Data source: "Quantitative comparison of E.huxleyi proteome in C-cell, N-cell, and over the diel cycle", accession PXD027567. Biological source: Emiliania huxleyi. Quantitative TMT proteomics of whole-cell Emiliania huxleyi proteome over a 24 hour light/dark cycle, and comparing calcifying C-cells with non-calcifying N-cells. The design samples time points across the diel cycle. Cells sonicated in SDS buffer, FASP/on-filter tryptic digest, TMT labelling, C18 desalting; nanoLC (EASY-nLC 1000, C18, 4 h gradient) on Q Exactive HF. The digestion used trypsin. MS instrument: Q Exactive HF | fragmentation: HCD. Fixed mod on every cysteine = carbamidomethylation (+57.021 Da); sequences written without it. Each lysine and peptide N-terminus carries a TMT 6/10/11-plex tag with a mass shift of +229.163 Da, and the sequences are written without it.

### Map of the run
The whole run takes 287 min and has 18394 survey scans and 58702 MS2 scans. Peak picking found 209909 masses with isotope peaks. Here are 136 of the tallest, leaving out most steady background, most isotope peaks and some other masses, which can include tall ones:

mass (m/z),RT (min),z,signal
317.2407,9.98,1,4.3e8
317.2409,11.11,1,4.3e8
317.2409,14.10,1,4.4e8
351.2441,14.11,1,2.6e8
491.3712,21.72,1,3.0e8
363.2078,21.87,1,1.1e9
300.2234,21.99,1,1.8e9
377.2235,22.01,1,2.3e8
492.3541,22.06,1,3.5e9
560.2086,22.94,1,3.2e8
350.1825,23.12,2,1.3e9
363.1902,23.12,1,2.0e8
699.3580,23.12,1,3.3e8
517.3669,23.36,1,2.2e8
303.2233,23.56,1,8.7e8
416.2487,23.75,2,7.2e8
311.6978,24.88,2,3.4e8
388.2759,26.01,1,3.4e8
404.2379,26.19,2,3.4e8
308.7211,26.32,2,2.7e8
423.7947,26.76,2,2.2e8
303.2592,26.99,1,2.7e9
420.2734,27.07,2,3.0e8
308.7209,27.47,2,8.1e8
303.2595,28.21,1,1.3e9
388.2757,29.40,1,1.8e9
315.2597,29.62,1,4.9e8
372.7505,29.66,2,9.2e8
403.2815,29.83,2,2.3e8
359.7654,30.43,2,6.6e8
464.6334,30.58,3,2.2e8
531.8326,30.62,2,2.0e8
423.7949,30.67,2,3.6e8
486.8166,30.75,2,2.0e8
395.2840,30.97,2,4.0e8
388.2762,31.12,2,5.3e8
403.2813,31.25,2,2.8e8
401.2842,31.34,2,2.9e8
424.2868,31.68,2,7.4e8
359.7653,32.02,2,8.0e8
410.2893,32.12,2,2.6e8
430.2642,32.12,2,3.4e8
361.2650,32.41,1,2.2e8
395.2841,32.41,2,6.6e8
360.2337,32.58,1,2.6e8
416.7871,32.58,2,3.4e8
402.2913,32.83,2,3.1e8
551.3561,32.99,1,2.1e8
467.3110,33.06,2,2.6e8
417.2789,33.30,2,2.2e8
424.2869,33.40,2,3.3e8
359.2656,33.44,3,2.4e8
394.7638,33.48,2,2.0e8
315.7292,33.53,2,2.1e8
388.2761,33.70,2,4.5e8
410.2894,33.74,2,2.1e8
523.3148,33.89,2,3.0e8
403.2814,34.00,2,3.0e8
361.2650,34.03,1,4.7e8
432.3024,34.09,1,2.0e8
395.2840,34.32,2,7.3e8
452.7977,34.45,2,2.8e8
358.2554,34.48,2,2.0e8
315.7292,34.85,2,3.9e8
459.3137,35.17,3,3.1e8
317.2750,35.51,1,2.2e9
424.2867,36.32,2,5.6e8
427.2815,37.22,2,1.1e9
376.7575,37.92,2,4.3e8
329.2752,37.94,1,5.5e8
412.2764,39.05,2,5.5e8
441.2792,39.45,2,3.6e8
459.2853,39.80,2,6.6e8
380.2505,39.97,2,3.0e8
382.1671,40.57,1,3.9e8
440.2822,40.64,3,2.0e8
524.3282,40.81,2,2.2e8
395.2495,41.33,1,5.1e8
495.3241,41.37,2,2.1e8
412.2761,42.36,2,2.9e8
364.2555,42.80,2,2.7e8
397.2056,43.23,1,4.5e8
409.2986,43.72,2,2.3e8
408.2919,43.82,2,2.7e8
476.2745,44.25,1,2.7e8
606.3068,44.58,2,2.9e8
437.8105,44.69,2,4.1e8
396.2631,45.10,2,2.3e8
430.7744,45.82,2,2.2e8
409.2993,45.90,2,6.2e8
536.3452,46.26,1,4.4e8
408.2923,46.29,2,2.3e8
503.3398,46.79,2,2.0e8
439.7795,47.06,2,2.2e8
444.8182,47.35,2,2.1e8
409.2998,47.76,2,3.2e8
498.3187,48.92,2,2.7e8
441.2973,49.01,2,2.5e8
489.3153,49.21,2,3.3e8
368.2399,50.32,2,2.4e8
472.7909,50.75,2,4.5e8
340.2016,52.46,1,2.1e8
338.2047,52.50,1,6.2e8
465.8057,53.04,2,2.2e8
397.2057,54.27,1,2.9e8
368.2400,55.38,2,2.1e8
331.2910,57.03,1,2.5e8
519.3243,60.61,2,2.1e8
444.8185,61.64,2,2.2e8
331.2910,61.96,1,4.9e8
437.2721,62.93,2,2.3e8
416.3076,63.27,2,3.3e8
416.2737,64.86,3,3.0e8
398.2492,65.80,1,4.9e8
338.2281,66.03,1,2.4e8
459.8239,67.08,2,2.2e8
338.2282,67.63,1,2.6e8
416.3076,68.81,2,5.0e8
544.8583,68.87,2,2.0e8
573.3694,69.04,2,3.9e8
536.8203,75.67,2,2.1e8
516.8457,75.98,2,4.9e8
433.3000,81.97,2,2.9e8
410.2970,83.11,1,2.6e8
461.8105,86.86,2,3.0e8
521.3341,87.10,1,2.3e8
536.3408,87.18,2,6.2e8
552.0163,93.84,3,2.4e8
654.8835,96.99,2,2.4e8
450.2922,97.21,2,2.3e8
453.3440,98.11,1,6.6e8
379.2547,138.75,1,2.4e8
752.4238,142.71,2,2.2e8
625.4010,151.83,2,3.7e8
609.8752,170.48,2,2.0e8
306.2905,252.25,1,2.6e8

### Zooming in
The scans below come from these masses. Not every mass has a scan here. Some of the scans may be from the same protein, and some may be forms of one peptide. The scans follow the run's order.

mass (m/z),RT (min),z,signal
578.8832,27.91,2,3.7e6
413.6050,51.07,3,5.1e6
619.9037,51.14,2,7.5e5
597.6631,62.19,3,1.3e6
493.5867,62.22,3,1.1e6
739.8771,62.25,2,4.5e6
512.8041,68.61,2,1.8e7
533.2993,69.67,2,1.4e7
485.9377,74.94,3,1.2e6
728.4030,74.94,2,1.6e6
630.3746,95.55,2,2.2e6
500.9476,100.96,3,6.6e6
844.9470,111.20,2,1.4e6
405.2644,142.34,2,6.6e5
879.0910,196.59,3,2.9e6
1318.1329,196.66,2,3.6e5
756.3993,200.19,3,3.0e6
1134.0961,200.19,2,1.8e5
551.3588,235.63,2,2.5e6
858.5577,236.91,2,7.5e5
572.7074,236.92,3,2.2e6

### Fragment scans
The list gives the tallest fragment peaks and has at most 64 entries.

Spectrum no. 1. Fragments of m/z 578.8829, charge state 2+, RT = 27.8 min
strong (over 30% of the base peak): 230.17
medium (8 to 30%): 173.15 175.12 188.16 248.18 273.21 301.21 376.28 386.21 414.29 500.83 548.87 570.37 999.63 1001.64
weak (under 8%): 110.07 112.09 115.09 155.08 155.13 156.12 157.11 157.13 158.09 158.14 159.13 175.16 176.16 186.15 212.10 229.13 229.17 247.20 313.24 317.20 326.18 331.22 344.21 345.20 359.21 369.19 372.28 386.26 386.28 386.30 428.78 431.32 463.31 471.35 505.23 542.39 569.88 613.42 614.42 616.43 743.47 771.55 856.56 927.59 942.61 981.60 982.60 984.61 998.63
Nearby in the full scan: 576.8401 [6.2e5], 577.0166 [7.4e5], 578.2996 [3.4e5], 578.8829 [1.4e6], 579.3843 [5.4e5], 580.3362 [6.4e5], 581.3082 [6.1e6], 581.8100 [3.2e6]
Fragment assignments:
| m/z | ion |
|---|---|
| 230.17 | intact tag |
| 301.21 | b1 |
| 175.12 | y1 |
| 386.21 | y4 |
| 273.21 | a1 |
| 570.37 | precursor-NH3^2 |
| 414.29 | b2 |
| 158.09 | y1-NH3 |
| 112.09 | imm(R-NH3) |
| 771.55 | b3 |
| 369.19 | y4-NH3 |
| 386.30 | a2 |
| 856.56 | y6 |
| 157.11 | y1-H2O |
| 569.88 | precursor-H2O^2 |
| 212.10 | int PGG |
| 743.47 | y5 |
| 428.78 | y6^2 |
Interpretation: ALKPGGR
Posterior probability: 70%
Also possible: something unlisted, 30%
From: O-methyltransferase domain-containing protein (EHUX00137_LOCUS26826, A0A6V2SX76), if the peptide is right

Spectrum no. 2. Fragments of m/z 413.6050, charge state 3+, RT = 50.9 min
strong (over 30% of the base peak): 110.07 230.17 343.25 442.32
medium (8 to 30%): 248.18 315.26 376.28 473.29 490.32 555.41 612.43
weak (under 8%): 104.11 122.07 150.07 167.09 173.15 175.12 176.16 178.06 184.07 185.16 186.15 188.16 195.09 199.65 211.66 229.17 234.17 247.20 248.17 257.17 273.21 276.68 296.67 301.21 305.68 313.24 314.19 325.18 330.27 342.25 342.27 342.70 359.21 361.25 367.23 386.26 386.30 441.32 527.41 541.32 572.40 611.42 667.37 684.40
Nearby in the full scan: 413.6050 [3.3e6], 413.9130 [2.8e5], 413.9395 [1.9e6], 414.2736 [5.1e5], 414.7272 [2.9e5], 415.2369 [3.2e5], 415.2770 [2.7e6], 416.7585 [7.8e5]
Fragment assignments:
| m/z | ion |
|---|---|
| 230.17 | intact tag |
| 110.07 | imm(H) |
| 343.25 | b1 |
| 442.32 | b2 |
| 612.43 | b4 |
| 315.26 | a1 |
| 490.32 | y2 |
| 555.41 | b3 |
| 473.29 | y2-NH3 |
| 167.09 | int GH-CO |
| 195.09 | int GH |
| 314.19 | y3^2 |
| 305.68 | y3-NH3^2 |
| 527.41 | a3 |
| 684.40 | y4 |
| 667.37 | y4-NH3 |
| 342.70 | y4^2 |
Interpretation: LVIGHKN
Posterior probability: 95%
From: O-methyltransferase domain-containing protein (EHUX00137_LOCUS26826, A0A6V2SX76)

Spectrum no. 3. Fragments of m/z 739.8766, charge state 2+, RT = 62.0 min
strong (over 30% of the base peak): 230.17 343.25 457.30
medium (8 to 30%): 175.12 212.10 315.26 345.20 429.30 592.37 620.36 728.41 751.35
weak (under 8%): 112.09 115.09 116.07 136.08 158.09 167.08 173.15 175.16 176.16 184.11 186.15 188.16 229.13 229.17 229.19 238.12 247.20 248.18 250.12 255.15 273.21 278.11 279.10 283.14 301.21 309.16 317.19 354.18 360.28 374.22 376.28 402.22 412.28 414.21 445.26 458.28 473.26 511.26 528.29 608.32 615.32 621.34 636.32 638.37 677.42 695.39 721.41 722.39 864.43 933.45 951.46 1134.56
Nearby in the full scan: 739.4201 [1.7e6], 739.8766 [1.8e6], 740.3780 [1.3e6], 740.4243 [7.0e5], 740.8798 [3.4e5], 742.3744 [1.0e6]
Fragment assignments:
| m/z | ion |
|---|---|
| 230.17 | intact tag |
| 751.35 | b5 |
| 175.12 | y1 |
| 728.41 | y7 |
| 345.20 | b1 |
| 473.26 | b3 |
| 402.22 | b2 |
| 283.14 | int PNA |
| 445.26 | a3 |
| 158.09 | y1-NH3 |
| 951.46 | b7 |
| 136.08 | imm(Y) |
| 1134.56 | y11 |
| 528.29 | y5 |
| 636.32 | b4 |
| 511.26 | y5-NH3 |
| 864.43 | b6 |
| 354.18 | int PNAA |
| 374.22 | a2 |
| 933.45 | b7-H2O |
| 615.32 | y6 |
| 229.13 | y2-NH3 |
| 608.32 | a4 |
| 414.21 | y4-NH3 |
| 317.19 | y3 |
| 112.09 | imm(R-NH3) |
Interpretation: DGAYDLSPNAAR
Posterior probability: 99%
From: O-methyltransferase domain-containing protein (EHUX00137_LOCUS26826, A0A6V2SX76)

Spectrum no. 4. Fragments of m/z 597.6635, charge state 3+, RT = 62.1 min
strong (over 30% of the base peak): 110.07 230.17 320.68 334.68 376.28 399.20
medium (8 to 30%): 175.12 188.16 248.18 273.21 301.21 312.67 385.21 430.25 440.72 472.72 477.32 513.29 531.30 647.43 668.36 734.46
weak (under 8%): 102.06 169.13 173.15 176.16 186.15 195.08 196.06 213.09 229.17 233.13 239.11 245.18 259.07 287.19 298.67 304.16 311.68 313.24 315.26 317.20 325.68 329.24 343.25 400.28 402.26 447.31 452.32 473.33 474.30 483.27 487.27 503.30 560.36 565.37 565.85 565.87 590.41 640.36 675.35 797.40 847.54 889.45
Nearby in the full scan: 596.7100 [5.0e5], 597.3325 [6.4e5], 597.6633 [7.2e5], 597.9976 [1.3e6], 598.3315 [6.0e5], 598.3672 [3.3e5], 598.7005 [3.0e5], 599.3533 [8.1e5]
Fragment assignments:
| m/z | ion |
|---|---|
| 230.17 | intact tag |
| 399.20 | b5^2 |
| 376.28 | y1 |
| 334.68 | b4^2 |
| 110.07 | imm(H) |
| 531.30 | b3 |
| 477.32 | y2 |
| 430.25 | b2 |
| 472.72 | b6^2 |
| 734.46 | y5 |
| 301.21 | b1 |
| 647.43 | y4 |
| 273.21 | a1 |
| 513.29 | b3-H2O |
| 668.36 | b4 |
| 325.68 | b4-H2O^2 |
| 640.36 | a4 |
| 402.26 | a2 |
| 590.41 | y3 |
| 102.06 | imm(E) |
| 239.11 | int TH |
| 503.30 | a3 |
| 847.54 | y6 |
| 287.19 | y3-NH3^2 |
| 797.40 | b5 |
Interpretation: AETHEM[Oxidation]ISGLTK
Posterior probability: 99%
From: O-methyltransferase domain-containing protein (EHUX00137_LOCUS26826, A0A6V2SX76)

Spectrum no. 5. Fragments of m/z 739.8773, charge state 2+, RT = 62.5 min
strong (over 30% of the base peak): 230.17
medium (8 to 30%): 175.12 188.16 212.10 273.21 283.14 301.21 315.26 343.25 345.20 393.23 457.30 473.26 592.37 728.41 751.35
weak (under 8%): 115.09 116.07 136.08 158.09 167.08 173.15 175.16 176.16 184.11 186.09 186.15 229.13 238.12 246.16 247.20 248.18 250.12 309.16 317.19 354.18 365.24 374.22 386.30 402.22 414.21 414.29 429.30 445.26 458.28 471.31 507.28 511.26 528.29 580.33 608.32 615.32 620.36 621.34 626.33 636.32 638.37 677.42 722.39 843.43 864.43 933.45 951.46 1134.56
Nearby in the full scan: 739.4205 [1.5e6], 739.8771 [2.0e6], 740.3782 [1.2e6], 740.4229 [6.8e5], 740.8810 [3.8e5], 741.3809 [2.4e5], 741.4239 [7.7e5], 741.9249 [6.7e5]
The same precursor as scan 3. Shared peaks include that scan's b6, b7, y1, y3, y5, y6, y7 and y11.
Fragment assignments:
| m/z | ion |
|---|---|
| 230.17 | intact tag |
| 751.35 | b5 |
| 175.12 | y1 |
| 345.20 | b1 |
| 728.41 | y7 |
| 473.26 | b3 |
| 283.14 | int PNA |
| 402.22 | b2 |
| 445.26 | a3 |
| 158.09 | y1-NH3 |
| 951.46 | b7 |
| 136.08 | imm(Y) |
| 1134.56 | y11 |
| 608.32 | a4 |
| 864.43 | b6 |
| 528.29 | y5 |
| 933.45 | b7-H2O |
| 636.32 | b4 |
| 511.26 | y5-NH3 |
| 414.21 | y4-NH3 |
| 354.18 | int PNAA |
| 615.32 | y6 |
| 374.22 | a2 |
| 317.19 | y3 |
| 843.43 | y8 |
| 229.13 | y2-NH3 |
| 246.16 | y2 |
Interpretation: DGAYDLSPNAAR
Posterior probability: 99%
From: O-methyltransferase domain-containing protein (EHUX00137_LOCUS26826, A0A6V2SX76)

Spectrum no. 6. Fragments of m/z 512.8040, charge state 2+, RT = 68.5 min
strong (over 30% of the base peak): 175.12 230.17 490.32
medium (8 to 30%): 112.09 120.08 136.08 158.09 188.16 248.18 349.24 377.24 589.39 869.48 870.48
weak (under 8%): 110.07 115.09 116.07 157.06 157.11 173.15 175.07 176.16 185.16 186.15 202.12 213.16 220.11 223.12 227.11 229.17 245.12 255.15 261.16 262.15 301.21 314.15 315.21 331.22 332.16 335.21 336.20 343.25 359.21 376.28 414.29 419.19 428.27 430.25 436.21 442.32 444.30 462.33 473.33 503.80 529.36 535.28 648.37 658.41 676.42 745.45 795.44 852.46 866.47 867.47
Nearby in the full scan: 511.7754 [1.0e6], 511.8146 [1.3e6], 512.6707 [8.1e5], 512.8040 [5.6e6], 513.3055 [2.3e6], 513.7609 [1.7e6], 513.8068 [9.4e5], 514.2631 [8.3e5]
Fragment assignments:
| m/z | ion |
|---|---|
| 230.17 | intact tag |
| 175.12 | y1 |
| 490.32 | b2 |
| 377.24 | b1 |
| 158.09 | y1-NH3 |
| 589.39 | b3 |
| 349.24 | a1 |
| 120.08 | imm(F) |
| 112.09 | imm(R-NH3) |
| 676.42 | b4 |
| 245.12 | y2-NH3 |
| 648.37 | y6 |
| 658.41 | b4-H2O |
| 436.21 | y4 |
| 462.33 | a2 |
| 419.19 | y4-NH3 |
| 535.28 | y5 |
| 262.15 | y2 |
| 332.16 | y3-NH3 |
| 185.16 | int LV-CO |
| 175.07 | int SS |
| 213.16 | int LV |
| 745.45 | b5-H2O |
| 157.06 | int SS-H2O |
| 503.80 | precursor-H2O^2 |
| 157.11 | y1-H2O |
Interpretation: FLVSSSR
Posterior probability: 99%
From: O-methyltransferase domain-containing protein (EHUX00137_LOCUS26826, A0A6V2SX76)

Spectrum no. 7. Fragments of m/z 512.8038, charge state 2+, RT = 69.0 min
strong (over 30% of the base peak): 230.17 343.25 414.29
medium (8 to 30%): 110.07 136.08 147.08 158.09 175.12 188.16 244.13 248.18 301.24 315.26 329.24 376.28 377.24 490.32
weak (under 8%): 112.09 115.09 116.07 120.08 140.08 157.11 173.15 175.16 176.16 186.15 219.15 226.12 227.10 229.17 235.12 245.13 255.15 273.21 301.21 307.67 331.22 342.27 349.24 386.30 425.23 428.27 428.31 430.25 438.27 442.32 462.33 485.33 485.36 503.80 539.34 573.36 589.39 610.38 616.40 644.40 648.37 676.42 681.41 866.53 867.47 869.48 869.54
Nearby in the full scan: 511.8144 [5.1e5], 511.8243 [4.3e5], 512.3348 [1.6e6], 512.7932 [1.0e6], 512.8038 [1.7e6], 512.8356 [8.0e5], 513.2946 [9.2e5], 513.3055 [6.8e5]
Same precursor as scan 6. The peaks in common include scan 6's b1, b2, b3, b4, y1 and y6.
Fragment assignments:
| m/z | ion |
|---|---|
| 230.17 | intact tag |
| 175.12 | y1 |
| 158.09 | y1-NH3 |
| 377.24 | b1 |
| 490.32 | b2 |
| 120.08 | imm(F) |
| 349.24 | a1 |
| 589.39 | b3 |
| 112.09 | imm(R-NH3) |
| 676.42 | b4 |
| 157.11 | y1-H2O |
| 245.13 | y2-NH3 |
| 503.80 | precursor-H2O^2 |
| 462.33 | a2 |
| 648.37 | y6 |
Interpretation: FLVSSSR
Posterior probability: 90%
From: O-methyltransferase domain-containing protein (EHUX00137_LOCUS26826, A0A6V2SX76)

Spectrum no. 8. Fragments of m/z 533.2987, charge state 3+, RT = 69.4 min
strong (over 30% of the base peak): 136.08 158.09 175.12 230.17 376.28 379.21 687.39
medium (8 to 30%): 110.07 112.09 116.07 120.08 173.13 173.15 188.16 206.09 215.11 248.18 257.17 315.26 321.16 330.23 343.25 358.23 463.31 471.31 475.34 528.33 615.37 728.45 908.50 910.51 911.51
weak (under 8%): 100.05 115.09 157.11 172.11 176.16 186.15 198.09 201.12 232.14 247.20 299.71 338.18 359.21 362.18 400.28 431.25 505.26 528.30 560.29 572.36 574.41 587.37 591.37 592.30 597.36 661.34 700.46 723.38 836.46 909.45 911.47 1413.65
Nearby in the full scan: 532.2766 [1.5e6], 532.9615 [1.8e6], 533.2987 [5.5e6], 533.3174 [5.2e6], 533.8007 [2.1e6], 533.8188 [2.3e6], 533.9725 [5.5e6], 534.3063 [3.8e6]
Fragment assignments:
| m/z | ion |
|---|---|
| 230.17 | intact tag |
| 376.28 | y1 |
| 463.31 | y2 |
| 592.30 | b4 |
| 591.37 | y4 |
| 505.26 | b3 |
| 528.30 | b4-CH4SO |
Interpretation: M[Oxidation]AGSVSLDGASK selected as M+1
Posterior probability: 50%
Also possible: something unlisted, 50%
From: O-methyltransferase domain-containing protein (EHUX00137_LOCUS26826, A0A6V2SX76), if the peptide is right

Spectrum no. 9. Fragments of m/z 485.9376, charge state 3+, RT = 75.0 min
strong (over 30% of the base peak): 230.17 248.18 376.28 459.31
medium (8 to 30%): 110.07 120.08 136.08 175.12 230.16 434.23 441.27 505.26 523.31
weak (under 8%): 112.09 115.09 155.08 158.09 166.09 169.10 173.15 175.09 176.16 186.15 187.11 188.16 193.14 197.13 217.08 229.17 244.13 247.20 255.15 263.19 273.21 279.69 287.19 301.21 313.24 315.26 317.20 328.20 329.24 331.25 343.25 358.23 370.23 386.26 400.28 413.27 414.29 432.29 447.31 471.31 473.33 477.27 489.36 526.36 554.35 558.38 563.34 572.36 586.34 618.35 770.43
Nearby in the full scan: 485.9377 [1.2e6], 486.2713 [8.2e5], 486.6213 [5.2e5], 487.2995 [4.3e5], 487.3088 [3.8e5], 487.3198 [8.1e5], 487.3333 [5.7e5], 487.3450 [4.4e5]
Fragment assignments:
| m/z | ion |
|---|---|
| 230.17 | intact tag |
| 376.28 | y1 |
| 459.31 | y2-CH4SO |
| 441.27 | b3-CH4SO |
| 505.26 | b3 |
| 434.23 | b2 |
| 523.31 | y2 |
| 770.43 | b6-CH4SO |
| 554.35 | b4-CH4SO |
| 618.35 | b4 |
| 370.23 | b2-CH4SO |
| 477.27 | a3 |
| 558.38 | y3-CH4SO |
Interpretation: M[Oxidation]GALTDVM[Oxidation]K
Posterior probability: 99%
From: O-methyltransferase domain-containing protein (EHUX00137_LOCUS26826, A0A6V2SX76)

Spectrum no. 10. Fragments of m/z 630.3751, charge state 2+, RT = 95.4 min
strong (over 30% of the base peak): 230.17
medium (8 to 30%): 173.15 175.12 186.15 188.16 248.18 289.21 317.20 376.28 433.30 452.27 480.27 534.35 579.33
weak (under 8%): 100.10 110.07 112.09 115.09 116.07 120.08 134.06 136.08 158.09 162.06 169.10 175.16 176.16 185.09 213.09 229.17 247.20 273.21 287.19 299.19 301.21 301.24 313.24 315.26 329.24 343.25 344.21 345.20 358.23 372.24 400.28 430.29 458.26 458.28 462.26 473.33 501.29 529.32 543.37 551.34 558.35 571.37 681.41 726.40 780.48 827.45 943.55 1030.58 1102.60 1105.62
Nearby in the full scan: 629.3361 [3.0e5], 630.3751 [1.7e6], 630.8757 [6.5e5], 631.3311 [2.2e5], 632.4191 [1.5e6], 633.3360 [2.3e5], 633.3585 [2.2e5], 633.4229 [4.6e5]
Fragment assignments:
| m/z | ion |
|---|---|
| 230.17 | intact tag |
| 317.20 | b1 |
| 376.28 | y1 |
| 480.27 | b2 |
| 579.33 | b3 |
| 433.30 | y2 |
| 289.21 | a1 |
| 534.35 | y3 |
| 452.27 | a2 |
| 681.41 | y4 |
| 120.08 | imm(F) |
| 136.08 | imm(Y) |
| 551.34 | a3 |
| 726.40 | b4 |
| 462.26 | b2-H2O |
| 943.55 | y6 |
| 780.48 | y5 |
| 827.45 | b5 |
Interpretation: SYVFTGK
Posterior probability: 99%
From: O-methyltransferase domain-containing protein (EHUX00137_LOCUS26826, A0A6V2SX76)

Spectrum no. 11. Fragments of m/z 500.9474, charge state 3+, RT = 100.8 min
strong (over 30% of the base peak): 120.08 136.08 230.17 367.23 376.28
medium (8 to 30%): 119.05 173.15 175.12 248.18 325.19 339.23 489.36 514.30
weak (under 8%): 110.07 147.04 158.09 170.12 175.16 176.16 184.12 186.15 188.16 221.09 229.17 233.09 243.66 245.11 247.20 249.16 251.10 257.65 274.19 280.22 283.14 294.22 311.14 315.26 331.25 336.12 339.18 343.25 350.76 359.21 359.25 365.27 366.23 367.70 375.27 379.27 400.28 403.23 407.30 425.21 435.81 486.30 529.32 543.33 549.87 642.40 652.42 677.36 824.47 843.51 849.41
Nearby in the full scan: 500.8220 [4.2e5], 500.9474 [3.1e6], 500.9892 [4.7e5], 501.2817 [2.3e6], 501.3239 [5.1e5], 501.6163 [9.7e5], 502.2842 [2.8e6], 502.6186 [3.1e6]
Fragment assignments:
| m/z | ion |
|---|---|
| 136.08 | imm(Y) |
| 230.17 | intact tag |
| 376.28 | y1 |
| 367.23 | b1 |
| 120.08 | imm(F) |
| 489.36 | y2 |
| 514.30 | b2 |
| 339.23 | a1 |
| 425.21 | b5^2 |
| 849.41 | b5 |
| 486.30 | a2 |
| 652.42 | y3 |
| 283.14 | int FY-CO |
| 336.12 | int YGD |
| 367.70 | b4^2 |
| 184.12 | b1^2 |
| 257.65 | b2^2 |
| 359.25 | y1-NH3 |
| 221.09 | int YG |
| 110.07 | imm(H) |
| 339.18 | b3^2 |
| 311.14 | int FY |
| 824.47 | y5 |
| 677.36 | b3 |
Interpretation: HFYGDYLK
Posterior probability: 99%
From: O-methyltransferase domain-containing protein (EHUX00137_LOCUS26826, A0A6V2SX76)

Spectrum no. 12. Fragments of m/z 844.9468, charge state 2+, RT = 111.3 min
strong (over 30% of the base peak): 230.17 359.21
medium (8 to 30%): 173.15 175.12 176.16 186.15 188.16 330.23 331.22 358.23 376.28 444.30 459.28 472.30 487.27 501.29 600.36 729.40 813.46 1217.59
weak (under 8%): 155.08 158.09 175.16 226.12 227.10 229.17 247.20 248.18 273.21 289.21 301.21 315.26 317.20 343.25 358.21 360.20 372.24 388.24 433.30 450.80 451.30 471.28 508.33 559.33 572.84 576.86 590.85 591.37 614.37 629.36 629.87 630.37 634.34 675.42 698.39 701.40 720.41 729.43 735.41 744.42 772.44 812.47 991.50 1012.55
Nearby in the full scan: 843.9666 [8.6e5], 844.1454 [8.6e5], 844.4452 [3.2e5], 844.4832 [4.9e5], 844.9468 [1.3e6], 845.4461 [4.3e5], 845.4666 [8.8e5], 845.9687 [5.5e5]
Fragment assignments:
| m/z | ion |
|---|---|
| 230.17 | intact tag |
| 359.21 | b1 |
| 472.30 | b2 |
| 331.22 | a1 |
| 175.12 | y1 |
| 444.30 | a2 |
| 1217.59 | y11 |
| 698.39 | b4 |
| 158.09 | y1-NH3 |
| 991.50 | y9 |
Interpretation: ELPEVCATGNTIR
Posterior probability: 55%
Also possible: something unlisted, 45%
From: O-methyltransferase domain-containing protein (EHUX00137_LOCUS26826, A0A6V2SX76), if the peptide is right

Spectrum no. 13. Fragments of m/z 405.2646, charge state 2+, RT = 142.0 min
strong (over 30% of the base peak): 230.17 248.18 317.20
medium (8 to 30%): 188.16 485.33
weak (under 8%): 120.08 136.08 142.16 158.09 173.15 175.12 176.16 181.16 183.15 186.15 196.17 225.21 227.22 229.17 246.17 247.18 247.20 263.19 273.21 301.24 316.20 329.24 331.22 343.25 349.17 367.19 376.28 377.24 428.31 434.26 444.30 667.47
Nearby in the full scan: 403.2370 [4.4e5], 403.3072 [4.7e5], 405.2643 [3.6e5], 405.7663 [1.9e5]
Fragment assignments: no ion series assigned
Interpretation: unknown

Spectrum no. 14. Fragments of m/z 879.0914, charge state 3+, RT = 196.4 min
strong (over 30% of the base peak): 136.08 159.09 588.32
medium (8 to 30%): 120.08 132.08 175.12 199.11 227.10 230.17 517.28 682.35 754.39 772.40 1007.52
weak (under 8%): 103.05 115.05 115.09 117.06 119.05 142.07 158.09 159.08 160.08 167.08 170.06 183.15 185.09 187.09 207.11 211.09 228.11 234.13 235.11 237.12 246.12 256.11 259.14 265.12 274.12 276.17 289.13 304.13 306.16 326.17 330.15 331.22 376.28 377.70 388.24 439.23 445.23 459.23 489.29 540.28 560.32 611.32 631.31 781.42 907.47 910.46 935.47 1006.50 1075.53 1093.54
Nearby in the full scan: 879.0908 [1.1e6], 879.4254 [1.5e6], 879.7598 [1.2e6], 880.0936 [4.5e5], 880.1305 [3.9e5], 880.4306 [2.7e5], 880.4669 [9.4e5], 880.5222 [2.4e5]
Fragment assignments:
| m/z | ion |
|---|---|
| 159.09 | imm(W) |
| 136.08 | imm(Y) |
| 588.32 | b4 |
| 517.28 | b3 |
| 120.08 | imm(F) |
| 227.10 | int PE |
| 1007.52 | y9 |
| 754.39 | b6-H2O |
| 230.17 | intact tag |
| 199.11 | int PE-CO |
| 175.12 | y1 |
| 772.40 | b6 |
| 682.35 | y6 |
| 1075.53 | b9-H2O |
| 611.32 | y5 |
| 274.12 | int SW |
| 540.28 | y4 |
| 439.23 | y3 |
| 167.08 | int PS-H2O |
| 326.17 | int PEV |
| 935.47 | b7 |
| 1006.50 | b8 |
| 781.42 | y7 |
| 560.32 | a4 |
| 246.12 | int SW-CO |
| 276.17 | y2 |
| 489.29 | a3 |
| 1093.54 | b9 |
| 306.16 | y5^2 |
| 158.09 | y1-NH3 |
| 907.47 | a7 |
| 185.09 | int PS |
| 388.24 | b2 |
| 256.11 | int SW-H2O |
| 259.14 | y2-NH3 |
| 331.22 | b1 |
| 207.11 | int YA-CO |
| 237.12 | int TY-CO |
| 159.08 | int AS |
| 265.12 | int TY |
| 235.11 | int YA |
| 910.46 | y8 |
Interpretation: TGEAPSYASWFSDPEVAATYTR
Posterior probability: 99%
From: O-methyltransferase domain-containing protein (EHUX00137_LOCUS26826, A0A6V2SX76)

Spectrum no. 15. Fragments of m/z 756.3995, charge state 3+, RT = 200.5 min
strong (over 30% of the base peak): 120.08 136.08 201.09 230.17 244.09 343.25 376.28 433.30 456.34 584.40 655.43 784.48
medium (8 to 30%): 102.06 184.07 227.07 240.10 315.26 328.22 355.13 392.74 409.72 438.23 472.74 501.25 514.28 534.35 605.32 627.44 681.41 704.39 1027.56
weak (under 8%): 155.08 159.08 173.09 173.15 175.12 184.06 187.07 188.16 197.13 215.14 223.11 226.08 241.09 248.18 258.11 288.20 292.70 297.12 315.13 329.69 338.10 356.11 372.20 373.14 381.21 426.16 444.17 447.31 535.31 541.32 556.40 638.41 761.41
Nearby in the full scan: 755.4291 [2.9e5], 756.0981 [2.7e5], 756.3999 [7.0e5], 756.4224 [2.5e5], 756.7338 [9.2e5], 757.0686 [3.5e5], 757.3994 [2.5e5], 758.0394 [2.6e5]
Compared with scan 10, this peptide measures about 1007.44 Da heavier. The peaks in common include scan 10's y1, y2, y3 and y4.
Fragment assignments:
| m/z | ion |
|---|---|
| 230.17 | intact tag |
| 120.08 | imm(F) |
| 433.30 | y2 |
| 376.28 | y1 |
| 136.08 | imm(Y) |
| 534.35 | y3 |
| 681.41 | y4 |
| 605.32 | b3 |
| 704.39 | b4 |
| 541.32 | b3-CH4SO |
| 761.41 | b5 |
Interpretation: M[Oxidation]LDVGGGSGAFSYVFTGK
Posterior probability: 90%
From: O-methyltransferase domain-containing protein (EHUX00137_LOCUS26826, A0A6V2SX76)

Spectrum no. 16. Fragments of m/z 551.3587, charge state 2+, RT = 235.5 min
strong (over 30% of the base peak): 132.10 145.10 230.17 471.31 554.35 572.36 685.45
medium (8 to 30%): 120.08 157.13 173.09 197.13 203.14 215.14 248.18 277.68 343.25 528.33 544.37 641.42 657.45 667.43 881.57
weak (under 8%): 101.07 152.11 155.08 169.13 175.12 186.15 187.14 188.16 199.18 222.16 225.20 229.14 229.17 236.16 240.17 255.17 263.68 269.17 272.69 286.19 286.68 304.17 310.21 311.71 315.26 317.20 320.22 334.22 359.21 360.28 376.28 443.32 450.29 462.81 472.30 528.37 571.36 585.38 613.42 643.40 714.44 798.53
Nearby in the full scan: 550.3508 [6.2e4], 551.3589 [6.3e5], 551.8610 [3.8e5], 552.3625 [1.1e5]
Fragment assignments:
| m/z | ion |
|---|---|
| 572.36 | b3 |
| 685.45 | b4 |
| 471.31 | b2 |
| 230.17 | intact tag |
| 554.35 | b3-H2O |
| 145.10 | int TA-CO |
| 132.10 | y1 |
| 203.14 | y2 |
| 343.25 | b1 |
| 173.09 | int TA |
| 197.13 | int TL-H2O |
| 544.37 | a3 |
| 667.43 | b4-H2O |
| 657.45 | a4 |
| 881.57 | b6-H2O |
| 215.14 | int TL |
| 315.26 | a1 |
| 798.53 | b5 |
| 187.14 | int TL-CO |
| 155.08 | int TA-H2O |
| 101.07 | imm(Q) |
| 443.32 | a2 |
Interpretation: LQTLLTAL
Posterior probability: 99%
From: O-methyltransferase domain-containing protein (EHUX00137_LOCUS26826, A0A6V2SX76)

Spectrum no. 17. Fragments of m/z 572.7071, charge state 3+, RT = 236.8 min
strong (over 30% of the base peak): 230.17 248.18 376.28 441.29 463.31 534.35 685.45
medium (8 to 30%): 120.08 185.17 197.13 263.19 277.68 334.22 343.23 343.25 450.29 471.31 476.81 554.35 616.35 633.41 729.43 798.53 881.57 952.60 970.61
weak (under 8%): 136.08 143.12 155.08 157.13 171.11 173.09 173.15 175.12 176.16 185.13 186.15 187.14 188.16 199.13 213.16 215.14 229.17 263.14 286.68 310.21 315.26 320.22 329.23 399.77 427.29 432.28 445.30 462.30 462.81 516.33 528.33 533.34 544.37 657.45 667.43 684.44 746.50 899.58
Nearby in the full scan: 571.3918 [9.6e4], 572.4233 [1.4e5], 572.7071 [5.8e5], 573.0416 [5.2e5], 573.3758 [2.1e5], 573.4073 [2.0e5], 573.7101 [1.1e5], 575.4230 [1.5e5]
Relative to scan 16, this peptide measures about 614.40 Da heavier. Recurring here: scan 16's b1, b2, b4 and b5. Moved by the same mass: scan 16's y1 to 746.50 (y5 here).
Fragment assignments:
| m/z | ion |
|---|---|
| 230.17 | intact tag |
| 463.31 | y2 |
| 534.35 | y3 |
| 376.28 | y1 |
| 685.45 | b4 |
| 197.13 | int TL-H2O |
| 633.41 | y4 |
| 881.57 | b6-H2O |
| 471.31 | b2 |
| 554.35 | b3-H2O |
| 798.53 | b5 |
| 343.25 | b1 |
| 952.60 | b7-H2O |
| 970.61 | b7 |
| 185.17 | int LV-CO |
| 516.33 | y8^2 |
| 667.43 | b4-H2O |
| 157.13 | int AL-CO |
| 657.45 | a4 |
| 143.12 | int VA-CO |
| 171.11 | int VA |
| 544.37 | a3 |
| 173.09 | int TA |
| 899.58 | b6 |
| 185.13 | int AL |
| 215.14 | int TL |
| 445.30 | y2-H2O |
| 213.16 | int LV |
| 315.26 | a1 |
| 155.08 | int TA-H2O |
| 746.50 | y5 |
| 187.14 | int TL-CO |
Interpretation: LQTLLTALVASK
Posterior probability: 99%
From: O-methyltransferase domain-containing protein (EHUX00137_LOCUS26826, A0A6V2SX76)

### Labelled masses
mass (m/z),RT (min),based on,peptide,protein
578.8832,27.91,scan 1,ALKPGGR (uncertain),"O-methyltransferase domain-containing protein (A0A6V2SX76), if the peptide is right"
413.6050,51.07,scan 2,LVIGHKN,O-methyltransferase domain-containing protein (A0A6V2SX76)
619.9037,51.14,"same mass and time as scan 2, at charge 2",LVIGHKN,O-methyltransferase domain-containing protein (A0A6V2SX76)
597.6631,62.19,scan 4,AETHEM[Oxidation]ISGLTK,O-methyltransferase domain-containing protein (A0A6V2SX76)
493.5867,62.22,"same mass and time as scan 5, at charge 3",DGAYDLSPNAAR,O-methyltransferase domain-containing protein (A0A6V2SX76)
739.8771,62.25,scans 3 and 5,DGAYDLSPNAAR,O-methyltransferase domain-containing protein (A0A6V2SX76)
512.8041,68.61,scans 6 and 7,FLVSSSR,O-methyltransferase domain-containing protein (A0A6V2SX76)
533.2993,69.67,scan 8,M[Oxidation]AGSVSLDGASK selected as M+1 (uncertain),"O-methyltransferase domain-containing protein (A0A6V2SX76), if the peptide is right"
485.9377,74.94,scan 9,M[Oxidation]GALTDVM[Oxidation]K,O-methyltransferase domain-containing protein (A0A6V2SX76)
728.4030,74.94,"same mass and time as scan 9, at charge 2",M[Oxidation]GALTDVM[Oxidation]K,O-methyltransferase domain-containing protein (A0A6V2SX76)
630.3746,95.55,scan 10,SYVFTGK,O-methyltransferase domain-containing protein (A0A6V2SX76)
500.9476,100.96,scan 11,HFYGDYLK,O-methyltransferase domain-containing protein (A0A6V2SX76)
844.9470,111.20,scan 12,ELPEVCATGNTIR (uncertain),"O-methyltransferase domain-containing protein (A0A6V2SX76), if the peptide is right"
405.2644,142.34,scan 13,not assigned,-
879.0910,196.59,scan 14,TGEAPSYASWFSDPEVAATYTR,O-methyltransferase domain-containing protein (A0A6V2SX76)
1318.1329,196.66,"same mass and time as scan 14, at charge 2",TGEAPSYASWFSDPEVAATYTR,O-methyltransferase domain-containing protein (A0A6V2SX76)
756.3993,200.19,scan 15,M[Oxidation]LDVGGGSGAFSYVFTGK,O-methyltransferase domain-containing protein (A0A6V2SX76)
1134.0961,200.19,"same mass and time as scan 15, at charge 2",M[Oxidation]LDVGGGSGAFSYVFTGK,O-methyltransferase domain-containing protein (A0A6V2SX76)
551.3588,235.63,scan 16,LQTLLTAL,O-methyltransferase domain-containing protein (A0A6V2SX76)
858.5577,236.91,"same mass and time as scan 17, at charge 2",LQTLLTALVASK,O-methyltransferase domain-containing protein (A0A6V2SX76)
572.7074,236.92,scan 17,LQTLLTALVASK,O-methyltransferase domain-containing protein (A0A6V2SX76)

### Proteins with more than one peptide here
- Scans 2, 3, 4, 5, 6, 7, 9, 10, 11, 14, 15, 16 and 17: 11 peptides of O-methyltransferase domain-containing protein (EHUX00137_LOCUS26826, A0A6V2SX76). These scans cover residues 106-117, 124-150, 161-191, 220-237 and 376-394 of its 394 residues. Scans 1, 8 and 12 may belong here too.